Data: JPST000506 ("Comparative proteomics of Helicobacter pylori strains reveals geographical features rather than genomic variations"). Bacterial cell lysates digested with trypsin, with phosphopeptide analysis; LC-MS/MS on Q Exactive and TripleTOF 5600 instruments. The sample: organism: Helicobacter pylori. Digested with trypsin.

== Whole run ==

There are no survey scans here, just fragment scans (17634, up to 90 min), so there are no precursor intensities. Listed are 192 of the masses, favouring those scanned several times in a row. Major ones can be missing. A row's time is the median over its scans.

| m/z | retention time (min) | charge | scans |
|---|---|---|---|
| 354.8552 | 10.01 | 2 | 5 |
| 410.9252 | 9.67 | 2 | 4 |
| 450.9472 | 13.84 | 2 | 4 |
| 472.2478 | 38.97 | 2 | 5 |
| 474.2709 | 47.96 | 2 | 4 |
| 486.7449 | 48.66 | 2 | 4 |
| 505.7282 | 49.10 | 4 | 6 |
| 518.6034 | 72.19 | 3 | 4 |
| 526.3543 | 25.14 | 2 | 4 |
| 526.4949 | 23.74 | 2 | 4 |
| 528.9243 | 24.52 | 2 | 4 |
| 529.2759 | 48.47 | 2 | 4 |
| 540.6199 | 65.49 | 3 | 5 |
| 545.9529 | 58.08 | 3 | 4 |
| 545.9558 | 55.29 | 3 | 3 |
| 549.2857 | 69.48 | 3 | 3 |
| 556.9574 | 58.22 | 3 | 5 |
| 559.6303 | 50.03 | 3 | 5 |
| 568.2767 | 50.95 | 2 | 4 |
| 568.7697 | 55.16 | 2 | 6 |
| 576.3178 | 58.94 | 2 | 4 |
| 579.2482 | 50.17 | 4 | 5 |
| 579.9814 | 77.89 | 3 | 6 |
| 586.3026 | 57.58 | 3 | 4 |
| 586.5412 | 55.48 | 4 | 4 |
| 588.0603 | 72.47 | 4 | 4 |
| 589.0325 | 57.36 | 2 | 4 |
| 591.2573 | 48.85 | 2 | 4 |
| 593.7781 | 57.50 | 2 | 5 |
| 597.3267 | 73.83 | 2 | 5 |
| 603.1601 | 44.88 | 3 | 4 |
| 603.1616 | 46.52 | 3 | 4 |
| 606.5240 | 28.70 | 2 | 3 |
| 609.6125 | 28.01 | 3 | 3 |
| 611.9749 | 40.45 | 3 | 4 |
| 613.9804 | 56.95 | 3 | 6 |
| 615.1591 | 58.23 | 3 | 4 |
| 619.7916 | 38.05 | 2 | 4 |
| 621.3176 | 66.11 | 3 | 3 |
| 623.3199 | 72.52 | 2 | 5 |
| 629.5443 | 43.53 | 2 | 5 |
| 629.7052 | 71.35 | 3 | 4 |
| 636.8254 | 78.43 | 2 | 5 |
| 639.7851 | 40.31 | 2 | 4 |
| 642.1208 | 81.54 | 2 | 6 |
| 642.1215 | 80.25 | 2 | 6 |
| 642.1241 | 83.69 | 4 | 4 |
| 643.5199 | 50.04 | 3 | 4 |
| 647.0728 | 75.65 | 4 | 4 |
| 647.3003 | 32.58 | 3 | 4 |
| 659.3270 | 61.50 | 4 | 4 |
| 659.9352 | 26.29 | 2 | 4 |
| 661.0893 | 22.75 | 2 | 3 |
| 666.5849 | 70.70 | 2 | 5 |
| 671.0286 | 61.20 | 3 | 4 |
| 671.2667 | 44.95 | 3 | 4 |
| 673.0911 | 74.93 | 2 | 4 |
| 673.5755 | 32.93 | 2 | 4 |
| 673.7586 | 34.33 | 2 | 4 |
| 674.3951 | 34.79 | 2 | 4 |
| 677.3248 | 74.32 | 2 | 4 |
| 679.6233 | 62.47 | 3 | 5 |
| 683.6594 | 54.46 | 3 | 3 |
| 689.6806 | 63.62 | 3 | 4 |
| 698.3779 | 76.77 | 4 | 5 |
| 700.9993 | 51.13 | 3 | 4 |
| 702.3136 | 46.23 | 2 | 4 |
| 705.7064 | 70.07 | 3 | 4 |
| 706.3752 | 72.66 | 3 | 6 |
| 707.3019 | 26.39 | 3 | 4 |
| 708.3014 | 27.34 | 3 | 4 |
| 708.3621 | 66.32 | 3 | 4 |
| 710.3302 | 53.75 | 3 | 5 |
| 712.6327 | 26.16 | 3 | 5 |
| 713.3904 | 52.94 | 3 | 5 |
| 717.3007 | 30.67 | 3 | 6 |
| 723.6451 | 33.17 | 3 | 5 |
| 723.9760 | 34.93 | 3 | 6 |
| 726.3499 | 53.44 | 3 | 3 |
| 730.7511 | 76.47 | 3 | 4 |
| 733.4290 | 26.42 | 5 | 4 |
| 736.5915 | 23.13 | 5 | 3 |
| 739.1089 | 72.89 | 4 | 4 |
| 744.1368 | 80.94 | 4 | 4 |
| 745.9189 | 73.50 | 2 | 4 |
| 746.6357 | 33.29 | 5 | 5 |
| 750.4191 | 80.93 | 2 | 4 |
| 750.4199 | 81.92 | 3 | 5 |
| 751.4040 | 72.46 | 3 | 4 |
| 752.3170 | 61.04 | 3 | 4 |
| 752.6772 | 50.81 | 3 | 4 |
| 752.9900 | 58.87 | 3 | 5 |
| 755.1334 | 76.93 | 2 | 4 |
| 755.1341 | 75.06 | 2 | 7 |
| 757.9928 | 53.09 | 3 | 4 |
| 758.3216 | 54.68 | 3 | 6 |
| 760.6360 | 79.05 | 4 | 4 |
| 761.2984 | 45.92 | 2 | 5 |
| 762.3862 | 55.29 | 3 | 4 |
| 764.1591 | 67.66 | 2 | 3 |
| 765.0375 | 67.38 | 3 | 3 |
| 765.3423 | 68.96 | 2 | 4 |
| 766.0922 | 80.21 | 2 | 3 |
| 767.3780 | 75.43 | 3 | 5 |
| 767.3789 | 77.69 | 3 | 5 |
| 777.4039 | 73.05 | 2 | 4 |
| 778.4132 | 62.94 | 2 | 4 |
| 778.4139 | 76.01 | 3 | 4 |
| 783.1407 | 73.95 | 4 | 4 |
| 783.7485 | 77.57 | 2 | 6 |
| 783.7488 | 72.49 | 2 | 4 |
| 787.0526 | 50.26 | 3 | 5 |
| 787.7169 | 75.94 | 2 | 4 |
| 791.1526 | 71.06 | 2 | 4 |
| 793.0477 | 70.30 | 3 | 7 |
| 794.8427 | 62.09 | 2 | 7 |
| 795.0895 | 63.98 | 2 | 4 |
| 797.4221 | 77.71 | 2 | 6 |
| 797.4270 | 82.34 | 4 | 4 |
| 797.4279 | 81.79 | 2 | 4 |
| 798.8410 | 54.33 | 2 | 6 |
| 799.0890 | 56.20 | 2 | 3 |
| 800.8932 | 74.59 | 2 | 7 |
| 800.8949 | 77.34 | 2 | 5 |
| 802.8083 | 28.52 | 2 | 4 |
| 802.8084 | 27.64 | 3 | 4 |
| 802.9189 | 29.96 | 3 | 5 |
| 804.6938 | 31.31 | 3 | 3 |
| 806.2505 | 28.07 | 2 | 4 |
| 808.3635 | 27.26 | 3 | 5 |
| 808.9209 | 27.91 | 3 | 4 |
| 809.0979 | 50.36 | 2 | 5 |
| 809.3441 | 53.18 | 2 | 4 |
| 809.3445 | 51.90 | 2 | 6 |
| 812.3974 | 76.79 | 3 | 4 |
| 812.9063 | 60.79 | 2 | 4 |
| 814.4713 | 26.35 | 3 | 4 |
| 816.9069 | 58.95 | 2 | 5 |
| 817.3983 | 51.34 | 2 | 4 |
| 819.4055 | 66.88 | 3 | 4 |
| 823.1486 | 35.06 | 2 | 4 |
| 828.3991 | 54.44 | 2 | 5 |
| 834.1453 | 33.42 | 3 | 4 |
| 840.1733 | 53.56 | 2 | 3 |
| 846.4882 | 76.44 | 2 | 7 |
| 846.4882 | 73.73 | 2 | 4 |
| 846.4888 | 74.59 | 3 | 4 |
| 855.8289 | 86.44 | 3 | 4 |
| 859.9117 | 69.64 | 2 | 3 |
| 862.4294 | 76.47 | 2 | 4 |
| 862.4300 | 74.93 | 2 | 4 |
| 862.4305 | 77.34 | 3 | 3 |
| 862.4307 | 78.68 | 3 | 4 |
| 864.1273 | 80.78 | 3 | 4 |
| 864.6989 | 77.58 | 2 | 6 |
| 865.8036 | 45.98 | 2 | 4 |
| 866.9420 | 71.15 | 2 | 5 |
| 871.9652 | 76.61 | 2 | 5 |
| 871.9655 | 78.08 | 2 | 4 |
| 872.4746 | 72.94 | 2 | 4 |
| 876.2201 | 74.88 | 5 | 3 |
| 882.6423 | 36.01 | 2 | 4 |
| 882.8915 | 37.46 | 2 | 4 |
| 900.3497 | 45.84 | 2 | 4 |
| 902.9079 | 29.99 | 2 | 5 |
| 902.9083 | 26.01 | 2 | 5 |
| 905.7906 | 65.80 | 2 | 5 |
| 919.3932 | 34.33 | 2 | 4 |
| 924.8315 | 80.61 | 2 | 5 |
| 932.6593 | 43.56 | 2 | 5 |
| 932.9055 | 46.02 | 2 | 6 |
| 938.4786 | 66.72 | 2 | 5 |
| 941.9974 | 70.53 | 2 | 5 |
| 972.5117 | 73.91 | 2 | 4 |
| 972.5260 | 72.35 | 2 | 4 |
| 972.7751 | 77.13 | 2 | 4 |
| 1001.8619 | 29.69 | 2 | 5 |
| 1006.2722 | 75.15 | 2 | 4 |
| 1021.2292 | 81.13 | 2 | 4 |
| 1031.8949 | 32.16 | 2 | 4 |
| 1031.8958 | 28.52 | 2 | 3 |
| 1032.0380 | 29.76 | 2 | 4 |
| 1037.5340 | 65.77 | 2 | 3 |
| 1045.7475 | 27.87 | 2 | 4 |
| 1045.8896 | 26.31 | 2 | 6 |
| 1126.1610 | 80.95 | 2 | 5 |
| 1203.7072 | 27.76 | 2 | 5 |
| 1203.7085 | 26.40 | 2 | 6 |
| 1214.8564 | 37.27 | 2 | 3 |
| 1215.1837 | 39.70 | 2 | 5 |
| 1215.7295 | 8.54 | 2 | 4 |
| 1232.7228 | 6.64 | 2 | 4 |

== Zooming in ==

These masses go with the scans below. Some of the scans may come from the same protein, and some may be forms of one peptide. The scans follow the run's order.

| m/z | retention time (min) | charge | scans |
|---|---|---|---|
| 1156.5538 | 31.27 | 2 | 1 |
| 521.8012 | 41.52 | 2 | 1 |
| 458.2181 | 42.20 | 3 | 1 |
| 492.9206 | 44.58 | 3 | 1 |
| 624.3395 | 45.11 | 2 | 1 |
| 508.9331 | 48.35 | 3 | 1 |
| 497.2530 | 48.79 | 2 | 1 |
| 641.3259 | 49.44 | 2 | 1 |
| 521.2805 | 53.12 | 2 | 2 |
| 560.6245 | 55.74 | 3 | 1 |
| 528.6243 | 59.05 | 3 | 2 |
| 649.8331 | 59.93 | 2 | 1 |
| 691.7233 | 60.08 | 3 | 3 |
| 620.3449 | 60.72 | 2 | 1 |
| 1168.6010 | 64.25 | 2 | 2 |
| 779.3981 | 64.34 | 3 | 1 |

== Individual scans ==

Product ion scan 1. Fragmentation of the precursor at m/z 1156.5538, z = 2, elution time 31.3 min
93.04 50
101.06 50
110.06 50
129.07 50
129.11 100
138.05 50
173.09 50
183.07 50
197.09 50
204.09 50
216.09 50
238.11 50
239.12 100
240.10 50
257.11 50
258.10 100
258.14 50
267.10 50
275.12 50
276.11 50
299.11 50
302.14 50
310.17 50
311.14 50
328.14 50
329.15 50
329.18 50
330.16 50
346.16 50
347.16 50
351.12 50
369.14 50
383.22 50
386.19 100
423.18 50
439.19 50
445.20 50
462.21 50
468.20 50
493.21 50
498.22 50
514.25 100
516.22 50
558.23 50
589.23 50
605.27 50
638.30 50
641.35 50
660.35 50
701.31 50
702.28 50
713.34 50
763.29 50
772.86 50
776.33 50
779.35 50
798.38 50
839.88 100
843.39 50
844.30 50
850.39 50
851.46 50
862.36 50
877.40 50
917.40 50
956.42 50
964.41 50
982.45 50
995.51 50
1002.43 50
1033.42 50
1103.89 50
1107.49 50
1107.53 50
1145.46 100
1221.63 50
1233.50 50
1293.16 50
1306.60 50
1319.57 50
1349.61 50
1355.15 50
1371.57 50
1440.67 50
Sequences that fit: no reliable match

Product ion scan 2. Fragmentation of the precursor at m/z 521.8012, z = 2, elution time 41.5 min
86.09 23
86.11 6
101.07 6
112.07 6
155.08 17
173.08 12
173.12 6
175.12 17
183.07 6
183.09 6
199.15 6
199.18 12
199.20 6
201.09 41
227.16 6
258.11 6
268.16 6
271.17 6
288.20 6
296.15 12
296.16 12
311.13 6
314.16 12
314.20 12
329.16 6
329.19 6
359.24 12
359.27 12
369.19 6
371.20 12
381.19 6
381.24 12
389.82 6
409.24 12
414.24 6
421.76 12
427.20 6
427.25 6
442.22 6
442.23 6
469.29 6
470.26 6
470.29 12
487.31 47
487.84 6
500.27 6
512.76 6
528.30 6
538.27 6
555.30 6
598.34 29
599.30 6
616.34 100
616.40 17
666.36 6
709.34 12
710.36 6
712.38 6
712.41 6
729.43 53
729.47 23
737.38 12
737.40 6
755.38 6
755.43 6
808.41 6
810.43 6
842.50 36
Sequences that fit:
1) EALIEQAIR (high, 99%)
Source protein: Putative peptidyl-prolyl cis-trans isomerase jhp_0161 (jhp_0161, Q9ZMQ7)
Peak labels: 86.09 = L/I immonium, 175.12 = y1, 183.07 = b2-H2O, 201.09 = b2, 258.11 = internal EQ, 271.17 = y2-NH3, 288.20 = y2, 296.16 = b3-H2O, 359.24 = y3, 409.24 = b4-H2O, 421.76 = y7(2+), 427.25 = b4, 469.29 = y4-H2O, 598.34 = y5-H2O, 616.34 = y5, 712.41 = y6-NH3, 729.43 = y6, 737.38 = b7-H2O, 842.50 = y7

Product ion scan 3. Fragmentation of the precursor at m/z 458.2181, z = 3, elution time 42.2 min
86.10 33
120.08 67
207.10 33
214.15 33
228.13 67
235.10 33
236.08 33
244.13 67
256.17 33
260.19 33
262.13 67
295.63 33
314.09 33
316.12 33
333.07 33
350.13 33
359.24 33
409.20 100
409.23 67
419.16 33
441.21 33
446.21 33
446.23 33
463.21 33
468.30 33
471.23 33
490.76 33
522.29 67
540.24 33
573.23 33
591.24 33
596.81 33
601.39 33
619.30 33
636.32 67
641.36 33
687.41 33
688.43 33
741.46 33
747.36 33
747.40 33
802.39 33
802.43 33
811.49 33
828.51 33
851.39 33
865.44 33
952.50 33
Sequences that fit:
1) FSDASTQNLFDK (high, 99%)
Source protein: Outer membrane beta-barrel protein (HG562_07210, A0AAE7TRR2)
Peak labels: 120.08 = F immonium, 235.10 = b2, 262.13 = y2, 350.13 = b3, 409.20 = y3, 522.29 = y4, 591.24 = b6-H2O, 619.30 = y5-NH3, 636.32 = y5, 747.36 = y6-NH3, 865.44 = y7

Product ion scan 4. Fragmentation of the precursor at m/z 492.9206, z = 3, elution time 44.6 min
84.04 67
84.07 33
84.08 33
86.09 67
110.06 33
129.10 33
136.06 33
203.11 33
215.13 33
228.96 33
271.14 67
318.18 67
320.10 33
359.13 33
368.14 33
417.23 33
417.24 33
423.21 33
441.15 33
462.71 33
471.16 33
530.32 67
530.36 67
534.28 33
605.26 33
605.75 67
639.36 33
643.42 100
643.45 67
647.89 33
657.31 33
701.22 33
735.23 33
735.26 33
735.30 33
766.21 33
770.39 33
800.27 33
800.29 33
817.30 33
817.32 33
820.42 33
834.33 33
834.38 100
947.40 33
Sequences that fit:
1) DNNNYNVLIVGNK (fairly high, 90%)
Source protein: Phosphoribosylamine--glycine ligase (purD, Q9ZK07)
Peak labels: 86.09 = L/I immonium, 318.18 = y3, 417.24 = y4, 643.42 = y6, 735.26 = b6, 817.32 = b7-NH3, 834.33 = b7

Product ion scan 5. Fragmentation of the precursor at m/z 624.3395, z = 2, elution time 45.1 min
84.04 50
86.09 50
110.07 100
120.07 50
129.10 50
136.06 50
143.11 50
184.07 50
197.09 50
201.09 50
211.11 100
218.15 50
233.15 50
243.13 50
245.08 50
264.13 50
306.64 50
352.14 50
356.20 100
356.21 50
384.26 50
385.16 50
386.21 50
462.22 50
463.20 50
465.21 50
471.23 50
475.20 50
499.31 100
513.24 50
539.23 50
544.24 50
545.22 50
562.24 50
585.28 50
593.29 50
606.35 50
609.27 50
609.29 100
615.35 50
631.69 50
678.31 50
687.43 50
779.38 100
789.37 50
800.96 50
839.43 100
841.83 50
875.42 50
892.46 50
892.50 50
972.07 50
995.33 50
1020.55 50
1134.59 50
Sequences that fit:
1) INQIAVFEDAK (high, 99%)
Source protein: DUF5644 domain-containing protein (F7218_01720, A0A7K1NYY0)
Peak labels: 84.04 = E-H2O immonium, 211.11 = b2-NH3, 218.15 = y2, 356.20 = b3, 462.22 = y4, 609.29 = y5, 779.38 = y7, 892.46 = y8, 1020.55 = y9, 1134.59 = y10

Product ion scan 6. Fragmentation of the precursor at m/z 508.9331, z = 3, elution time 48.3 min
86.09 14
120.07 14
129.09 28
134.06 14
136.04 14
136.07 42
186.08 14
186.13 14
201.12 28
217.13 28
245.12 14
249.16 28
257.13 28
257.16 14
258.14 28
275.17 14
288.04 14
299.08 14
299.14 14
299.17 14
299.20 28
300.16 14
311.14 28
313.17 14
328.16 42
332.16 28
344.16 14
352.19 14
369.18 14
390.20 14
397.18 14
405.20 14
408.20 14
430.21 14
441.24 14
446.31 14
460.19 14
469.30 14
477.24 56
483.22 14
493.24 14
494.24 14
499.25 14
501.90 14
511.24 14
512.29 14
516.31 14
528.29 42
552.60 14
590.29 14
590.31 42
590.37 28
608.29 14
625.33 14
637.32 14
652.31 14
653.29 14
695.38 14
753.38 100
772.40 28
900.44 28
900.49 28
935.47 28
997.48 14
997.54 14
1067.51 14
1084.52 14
Sequences that fit:
1) AANAISPFYLSDQK (high, 99%)
Source protein: Outer membrane protein (B0X69_07355, A0A4Y4WT58)
Peak labels: 257.13 = b3, 257.16 = y2-H2O, 258.14 = y2-NH3, 275.17 = y2, 299.17 = internal NAI, 300.16 = a4, 311.14 = b4-NH3, 328.16 = b4, 332.16 = internal SPF, 390.20 = y3, 441.24 = b5, 460.19 = y4-NH3, 477.24 = y4, 499.25 = y8(2+), 590.31 = y5, 625.33 = b7, 753.38 = y6, 772.40 = b8, 900.44 = y7, 935.47 = b9, 997.48 = y8, 1067.51 = y9-NH3, 1084.52 = y9

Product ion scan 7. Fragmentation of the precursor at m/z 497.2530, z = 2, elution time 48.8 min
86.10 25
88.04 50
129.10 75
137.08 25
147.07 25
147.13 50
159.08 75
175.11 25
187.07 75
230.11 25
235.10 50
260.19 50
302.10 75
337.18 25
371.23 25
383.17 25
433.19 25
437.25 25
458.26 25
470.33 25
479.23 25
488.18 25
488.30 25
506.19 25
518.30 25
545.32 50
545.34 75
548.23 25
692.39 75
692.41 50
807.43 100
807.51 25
Sequences that fit:
1) DADFGIDLK (high, 99%)
Source protein: Carbon-nitrogen hydrolase family protein (F7218_01030, A0A7K1NYI6)
Peak labels: 86.10 = L/I immonium, 88.04 = a1, 129.10 = y1-H2O, 159.08 = a2, 187.07 = b2, 260.19 = y2, 302.10 = b3, 488.18 = b5-H2O, 488.30 = y4, 506.19 = b5, 545.32 = y5, 692.39 = y6, 807.43 = y7

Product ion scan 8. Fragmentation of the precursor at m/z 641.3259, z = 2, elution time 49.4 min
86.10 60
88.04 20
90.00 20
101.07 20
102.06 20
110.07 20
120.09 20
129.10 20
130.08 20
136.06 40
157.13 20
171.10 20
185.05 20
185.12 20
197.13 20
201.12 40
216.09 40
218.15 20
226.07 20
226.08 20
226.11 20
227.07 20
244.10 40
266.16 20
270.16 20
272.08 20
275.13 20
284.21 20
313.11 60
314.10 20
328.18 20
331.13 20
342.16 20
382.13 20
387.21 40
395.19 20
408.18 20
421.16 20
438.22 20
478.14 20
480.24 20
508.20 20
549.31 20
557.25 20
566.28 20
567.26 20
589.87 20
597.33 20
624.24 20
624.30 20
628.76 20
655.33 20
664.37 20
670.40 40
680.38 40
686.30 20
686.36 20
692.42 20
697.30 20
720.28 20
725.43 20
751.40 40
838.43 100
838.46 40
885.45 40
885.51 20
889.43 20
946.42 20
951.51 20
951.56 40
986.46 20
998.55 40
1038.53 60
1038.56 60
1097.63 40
Sequences that fit:
1) NESLSALSDFAK (high, 99%)
Source protein: Carbon-nitrogen hydrolase family protein (F7218_01030, A0A7K1NYI6)
Peak labels: 86.10 = L/I immonium, 102.06 = E immonium, 129.10 = y1-H2O, 201.12 = y2-NH3, 218.15 = y2, 226.08 = b2-H2O, 227.07 = b2-NH3, 244.10 = b2, 313.11 = b3-H2O, 314.10 = b3-NH3, 331.13 = b3, 480.24 = y4, 680.38 = y6, 751.40 = y7, 838.43 = y8, 951.51 = y9, 1038.56 = y10

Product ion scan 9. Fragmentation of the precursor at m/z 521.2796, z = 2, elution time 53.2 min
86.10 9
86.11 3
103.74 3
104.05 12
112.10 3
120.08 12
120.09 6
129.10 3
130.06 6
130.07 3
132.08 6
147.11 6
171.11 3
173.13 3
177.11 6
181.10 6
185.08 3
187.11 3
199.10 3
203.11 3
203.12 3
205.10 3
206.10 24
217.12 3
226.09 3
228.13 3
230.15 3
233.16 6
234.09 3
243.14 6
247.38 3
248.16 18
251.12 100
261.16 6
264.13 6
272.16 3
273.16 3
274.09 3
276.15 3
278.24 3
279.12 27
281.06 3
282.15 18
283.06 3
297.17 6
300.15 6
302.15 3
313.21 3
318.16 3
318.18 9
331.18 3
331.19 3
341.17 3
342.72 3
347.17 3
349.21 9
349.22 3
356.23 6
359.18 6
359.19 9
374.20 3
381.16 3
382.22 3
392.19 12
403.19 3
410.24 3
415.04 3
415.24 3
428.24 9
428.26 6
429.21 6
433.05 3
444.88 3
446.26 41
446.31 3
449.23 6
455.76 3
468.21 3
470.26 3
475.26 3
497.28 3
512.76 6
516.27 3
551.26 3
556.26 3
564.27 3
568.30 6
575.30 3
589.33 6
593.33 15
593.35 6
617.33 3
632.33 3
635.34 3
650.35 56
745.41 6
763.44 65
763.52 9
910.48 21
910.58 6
Sequences that fit:
1) MFLGLEGFK (fairly high, 90%)
Source protein: VirB4 family type IV secretion system protein (RGC63_02060, A0AAW9KMS3)
Peak labels: 86.10 = L/I immonium, 120.08 = F immonium, 147.11 = y1, 251.12 = a2, 261.16 = internal FL, 279.12 = b2, 297.17 = y5(2+), 318.18 = internal FLG, 382.22 = y7(2+), 392.19 = b3, 449.23 = b4, 455.76 = y8(2+), 512.76 = precursor-NH3(2+), 593.33 = y5, 632.33 = y6-H2O, 650.35 = y6, 745.41 = y7-H2O, 763.44 = y7

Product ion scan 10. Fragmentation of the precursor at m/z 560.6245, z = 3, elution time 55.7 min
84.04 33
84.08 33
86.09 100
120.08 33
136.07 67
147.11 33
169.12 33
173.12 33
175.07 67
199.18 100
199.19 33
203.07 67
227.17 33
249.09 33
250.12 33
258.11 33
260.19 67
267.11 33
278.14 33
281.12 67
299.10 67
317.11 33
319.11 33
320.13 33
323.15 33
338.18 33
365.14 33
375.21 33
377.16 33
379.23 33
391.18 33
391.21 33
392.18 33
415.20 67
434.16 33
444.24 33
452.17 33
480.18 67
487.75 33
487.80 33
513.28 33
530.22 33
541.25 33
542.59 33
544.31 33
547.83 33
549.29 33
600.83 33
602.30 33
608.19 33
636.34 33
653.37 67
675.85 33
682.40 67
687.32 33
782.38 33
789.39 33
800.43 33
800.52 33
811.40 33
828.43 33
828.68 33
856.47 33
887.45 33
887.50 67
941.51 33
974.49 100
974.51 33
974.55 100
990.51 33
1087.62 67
Sequences that fit:
1) DSNYLLSSFQQHLK (high, 99%)
Source protein: Catalase-related peroxidase (F7218_07725, A0A7K1P2E8)
Peak labels: 86.09 = L/I immonium, 203.07 = b2, 260.19 = y2, 299.10 = b3-H2O, 317.11 = b3, 444.24 = y7(2+), 480.18 = b4, 541.25 = internal FQQH, 600.83 = y10(2+), 636.34 = y5-NH3, 653.37 = y5, 800.43 = y6, 974.51 = y8

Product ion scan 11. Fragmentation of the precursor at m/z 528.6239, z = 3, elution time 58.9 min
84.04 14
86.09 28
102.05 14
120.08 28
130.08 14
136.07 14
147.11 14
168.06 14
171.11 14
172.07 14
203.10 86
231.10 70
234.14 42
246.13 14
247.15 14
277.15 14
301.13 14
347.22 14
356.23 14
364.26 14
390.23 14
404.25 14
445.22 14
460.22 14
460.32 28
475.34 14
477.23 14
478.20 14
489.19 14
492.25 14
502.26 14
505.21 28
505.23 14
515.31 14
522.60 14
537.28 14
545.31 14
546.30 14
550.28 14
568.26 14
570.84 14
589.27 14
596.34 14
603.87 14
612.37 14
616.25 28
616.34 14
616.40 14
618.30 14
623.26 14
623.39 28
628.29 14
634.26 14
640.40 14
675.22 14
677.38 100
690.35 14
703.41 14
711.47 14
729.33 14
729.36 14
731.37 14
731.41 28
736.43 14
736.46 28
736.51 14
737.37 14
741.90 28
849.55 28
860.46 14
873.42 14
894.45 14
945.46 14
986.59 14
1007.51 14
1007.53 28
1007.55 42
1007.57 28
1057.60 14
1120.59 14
Sequences that fit:
1) TEFGYHIIYLISK (high, 99%)
Source protein: Putative peptidyl-prolyl cis-trans isomerase jhp_0161 (jhp_0161, Q9ZMQ7) (or a close relative)
Peak labels: 86.09 = L/I immonium, 136.07 = Y immonium, 147.11 = y1, 203.10 = a2, 231.10 = b2, 234.14 = y2, 347.22 = y3, 460.32 = y4, 677.38 = y11(2+), 736.46 = y6, 741.90 = y12(2+), 849.55 = y7, 986.59 = y8

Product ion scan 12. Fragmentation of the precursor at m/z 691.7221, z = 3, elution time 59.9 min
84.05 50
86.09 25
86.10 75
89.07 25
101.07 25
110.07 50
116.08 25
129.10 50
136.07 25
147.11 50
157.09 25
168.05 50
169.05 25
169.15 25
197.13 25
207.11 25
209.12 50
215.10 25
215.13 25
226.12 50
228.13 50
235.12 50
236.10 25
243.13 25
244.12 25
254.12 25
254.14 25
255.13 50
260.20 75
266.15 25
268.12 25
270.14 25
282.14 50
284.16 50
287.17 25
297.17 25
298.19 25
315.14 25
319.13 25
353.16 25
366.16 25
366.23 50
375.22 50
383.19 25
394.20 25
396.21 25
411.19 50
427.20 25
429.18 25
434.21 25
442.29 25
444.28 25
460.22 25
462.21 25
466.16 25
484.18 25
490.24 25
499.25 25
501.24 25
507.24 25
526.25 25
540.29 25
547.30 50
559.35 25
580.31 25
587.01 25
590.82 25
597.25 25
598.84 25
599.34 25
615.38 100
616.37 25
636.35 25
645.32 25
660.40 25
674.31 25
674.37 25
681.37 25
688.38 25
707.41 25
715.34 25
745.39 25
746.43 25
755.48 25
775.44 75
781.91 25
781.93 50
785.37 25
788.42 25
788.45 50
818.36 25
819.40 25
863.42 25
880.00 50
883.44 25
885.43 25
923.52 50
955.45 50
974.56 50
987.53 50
Sequences that fit:
1) VGASPVPHAQILQSVVDDLK (fairly high, 90%)
Source protein: a variant or close relative of Lipoprotein (EC547_01395, A0AB37V165)
Peak labels: 86.10 = L/I immonium, 110.07 = H immonium, 129.10 = a2, 228.13 = b3, 375.22 = y3, 394.20 = b5-H2O, 490.24 = y4, 688.38 = y6, 745.39 = b8, 781.93 = y14(2+), 880.00 = y16(2+), 923.52 = y17(2+), 987.53 = y19(2+)

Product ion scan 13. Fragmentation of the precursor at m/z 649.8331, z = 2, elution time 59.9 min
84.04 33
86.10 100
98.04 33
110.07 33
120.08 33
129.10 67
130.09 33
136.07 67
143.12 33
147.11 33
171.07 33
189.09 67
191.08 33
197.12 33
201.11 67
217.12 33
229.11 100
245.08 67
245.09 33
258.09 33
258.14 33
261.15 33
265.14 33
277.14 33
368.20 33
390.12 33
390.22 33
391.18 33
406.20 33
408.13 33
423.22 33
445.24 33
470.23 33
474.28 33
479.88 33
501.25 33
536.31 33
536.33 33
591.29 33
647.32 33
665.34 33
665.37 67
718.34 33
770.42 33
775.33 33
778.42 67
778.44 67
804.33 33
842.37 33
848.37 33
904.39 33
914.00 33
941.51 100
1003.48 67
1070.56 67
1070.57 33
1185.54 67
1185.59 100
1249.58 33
Sequences that fit:
1) LDEYLELFEK (high, 99%)
Source protein: Iron-sulfur cluster-binding protein (DD776_01115, A0A438W3E0)
Peak labels: 86.10 = L/I immonium, 129.10 = y1-H2O, 130.09 = y1-NH3, 136.07 = Y immonium, 147.11 = y1, 406.20 = y3-NH3, 423.22 = y3, 536.31 = y4, 665.34 = y5, 778.44 = y6, 941.51 = y7, 1070.56 = y8, 1185.59 = y9

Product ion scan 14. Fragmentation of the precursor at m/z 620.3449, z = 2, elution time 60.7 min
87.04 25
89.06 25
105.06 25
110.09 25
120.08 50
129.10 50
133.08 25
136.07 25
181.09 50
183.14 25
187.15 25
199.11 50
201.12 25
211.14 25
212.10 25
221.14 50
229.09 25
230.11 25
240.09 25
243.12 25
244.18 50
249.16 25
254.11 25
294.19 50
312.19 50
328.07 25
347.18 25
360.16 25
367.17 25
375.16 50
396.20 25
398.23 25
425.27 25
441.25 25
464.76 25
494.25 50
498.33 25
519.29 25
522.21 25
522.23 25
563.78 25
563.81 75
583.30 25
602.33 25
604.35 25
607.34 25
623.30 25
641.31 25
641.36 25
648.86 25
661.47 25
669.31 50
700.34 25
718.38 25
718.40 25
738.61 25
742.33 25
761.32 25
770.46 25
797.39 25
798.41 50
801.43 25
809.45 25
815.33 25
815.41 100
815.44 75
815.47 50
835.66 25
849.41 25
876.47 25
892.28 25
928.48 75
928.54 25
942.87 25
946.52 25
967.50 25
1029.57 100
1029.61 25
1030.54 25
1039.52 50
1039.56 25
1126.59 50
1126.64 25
Sequences that fit:
1) IPTLPNYFFK (high, 98%)
Source protein: Outer membrane protein (B0X69_07355, A0A4Y4WT58)
Peak labels: 120.08 = F immonium, 211.14 = b2, 425.27 = b4, 441.25 = y3, 464.76 = y7(2+), 563.81 = y9(2+), 815.41 = y6, 928.48 = y7, 946.52 = b8, 1126.59 = y9

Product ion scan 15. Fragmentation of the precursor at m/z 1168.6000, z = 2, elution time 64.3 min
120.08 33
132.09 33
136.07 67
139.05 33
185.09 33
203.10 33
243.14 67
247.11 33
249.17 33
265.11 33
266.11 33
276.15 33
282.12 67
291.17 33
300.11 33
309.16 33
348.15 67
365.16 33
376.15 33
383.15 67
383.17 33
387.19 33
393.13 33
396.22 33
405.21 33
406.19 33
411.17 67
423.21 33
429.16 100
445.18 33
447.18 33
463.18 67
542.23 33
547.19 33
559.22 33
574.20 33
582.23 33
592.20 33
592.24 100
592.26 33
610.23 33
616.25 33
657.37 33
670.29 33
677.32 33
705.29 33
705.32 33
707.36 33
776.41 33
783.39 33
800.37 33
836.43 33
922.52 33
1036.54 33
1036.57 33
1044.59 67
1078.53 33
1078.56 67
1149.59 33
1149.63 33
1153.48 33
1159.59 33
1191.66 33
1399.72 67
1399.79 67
Sequences that fit:
1) EDTTYIITSYLNKEELFEK (fairly high, 90%)
Source protein: Pyruvate ferredoxin oxidoreductase (porG, O30648)
Peak labels: 136.07 = Y immonium, 276.15 = y2, 405.21 = y3-H2O, 429.16 = b4-H2O, 447.18 = b4, 592.24 = b5-H2O, 610.23 = b5, 705.32 = b6-H2O, 836.43 = b14(2+), 1036.54 = y8, 1149.63 = y9, 1159.59 = precursor-H2O(2+), 1399.72 = y11

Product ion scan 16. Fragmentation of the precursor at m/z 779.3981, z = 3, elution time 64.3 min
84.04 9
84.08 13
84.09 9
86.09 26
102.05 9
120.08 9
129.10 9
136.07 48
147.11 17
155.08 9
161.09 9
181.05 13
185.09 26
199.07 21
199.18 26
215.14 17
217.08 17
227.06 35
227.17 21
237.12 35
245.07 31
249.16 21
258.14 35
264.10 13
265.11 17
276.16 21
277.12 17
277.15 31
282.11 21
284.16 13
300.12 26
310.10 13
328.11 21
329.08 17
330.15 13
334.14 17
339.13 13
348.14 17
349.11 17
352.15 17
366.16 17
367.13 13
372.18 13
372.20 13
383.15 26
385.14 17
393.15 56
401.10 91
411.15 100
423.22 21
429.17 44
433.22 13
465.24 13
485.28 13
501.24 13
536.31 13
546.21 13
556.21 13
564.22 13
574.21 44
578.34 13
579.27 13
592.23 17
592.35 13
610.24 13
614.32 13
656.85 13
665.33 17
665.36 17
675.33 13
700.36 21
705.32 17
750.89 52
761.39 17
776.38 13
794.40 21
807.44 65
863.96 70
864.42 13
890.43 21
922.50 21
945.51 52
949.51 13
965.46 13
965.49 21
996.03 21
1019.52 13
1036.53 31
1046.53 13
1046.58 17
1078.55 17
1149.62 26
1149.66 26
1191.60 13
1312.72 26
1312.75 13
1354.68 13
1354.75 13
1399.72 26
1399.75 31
Same neutral mass as scan 15, at another charge and at about the same time. Shared peaks include scan 15's b5, y2, y8, y9 and y11.
Sequences that fit:
1) EDTTYIITSYLNKEELFEK (high, 99%)
Source protein: Pyruvate ferredoxin oxidoreductase (porG, O30648)
Peak labels: 86.09 = L/I immonium, 102.05 = a1, 147.11 = y1, 227.06 = b2-H2O, 245.07 = b2, 258.14 = y2-H2O, 276.16 = y2, 328.11 = b3-H2O, 372.18 = internal EEL, 423.22 = y3, 429.17 = b4-H2O, 536.31 = y4, 592.23 = b5-H2O, 610.24 = b5, 656.85 = y10(2+), 665.36 = y5, 700.36 = y11(2+), 705.32 = b6-H2O, 750.89 = y12(2+), 776.38 = y6-H2O, 794.40 = y6, 807.44 = y13(2+), 863.96 = y14(2+), 922.50 = y7, 945.51 = y15(2+), 996.03 = y16(2+), 1019.52 = y8-NH3, 1036.53 = y8, 1046.53 = y17(2+), 1149.62 = y9, 1399.72 = y11

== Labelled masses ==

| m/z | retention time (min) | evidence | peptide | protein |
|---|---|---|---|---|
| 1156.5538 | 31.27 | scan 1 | unknown | - |
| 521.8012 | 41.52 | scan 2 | EALIEQAIR | jhp_0161 |
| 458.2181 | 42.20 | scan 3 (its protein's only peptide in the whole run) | FSDASTQNLFDK | Outer membrane beta-barrel protein (A0AAE7TRR2) (rests on one peptide) |
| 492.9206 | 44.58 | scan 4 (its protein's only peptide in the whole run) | DNNNYNVLIVGNK | purD (rests on one peptide) |
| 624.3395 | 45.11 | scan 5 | INQIAVFEDAK | DUF5644 domain-containing protein (A0A7K1NYY0) |
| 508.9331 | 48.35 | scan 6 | AANAISPFYLSDQK | Outer membrane protein (A0A4Y4WT58) |
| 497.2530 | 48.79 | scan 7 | DADFGIDLK | Carbon-nitrogen hydrolase family protein (A0A7K1NYI6) |
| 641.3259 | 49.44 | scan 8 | NESLSALSDFAK | Carbon-nitrogen hydrolase family protein (A0A7K1NYI6) |
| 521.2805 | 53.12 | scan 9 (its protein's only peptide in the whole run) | MFLGLEGFK | VirB4 family type IV secretion system protein (A0AAW9KMS3) (rests on one peptide) |
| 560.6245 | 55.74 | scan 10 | DSNYLLSSFQQHLK | Catalase-related peroxidase (A0A7K1P2E8) |
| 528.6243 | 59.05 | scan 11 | TEFGYHIIYLISK | jhp_0161 (or a close relative) |
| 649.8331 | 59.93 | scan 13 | LDEYLELFEK | Iron-sulfur cluster-binding protein (A0A438W3E0) |
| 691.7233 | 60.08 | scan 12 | VGASPVPHAQILQSVVDDLK | a variant or close relative of Lipoprotein (A0AB37V165) |
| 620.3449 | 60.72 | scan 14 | IPTLPNYFFK | Outer membrane protein (A0A4Y4WT58) |
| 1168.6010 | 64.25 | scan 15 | EDTTYIITSYLNKEELFEK | porG |
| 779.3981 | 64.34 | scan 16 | EDTTYIITSYLNKEELFEK | porG |

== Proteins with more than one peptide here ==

- Scans 2 and 11: 2 peptides of Putative peptidyl-prolyl cis-trans isomerase jhp_0161 (jhp_0161, Q9ZMQ7). These scans cover residues 79-87 and 242-254 of its 299 residues. 1 of the peptides could also come from a close relative.
- Scans 6 and 14: 2 peptides of Outer membrane protein (B0X69_07355, A0A4Y4WT58). These scans cover residues 192-205 and 331-340 of its 388 residues.
- Scans 7 and 8: 2 peptides of Carbon-nitrogen hydrolase family protein (F7218_01030, A0A7K1NYI6). These scans cover residues 63-71 and 82-93 of its 294 residues.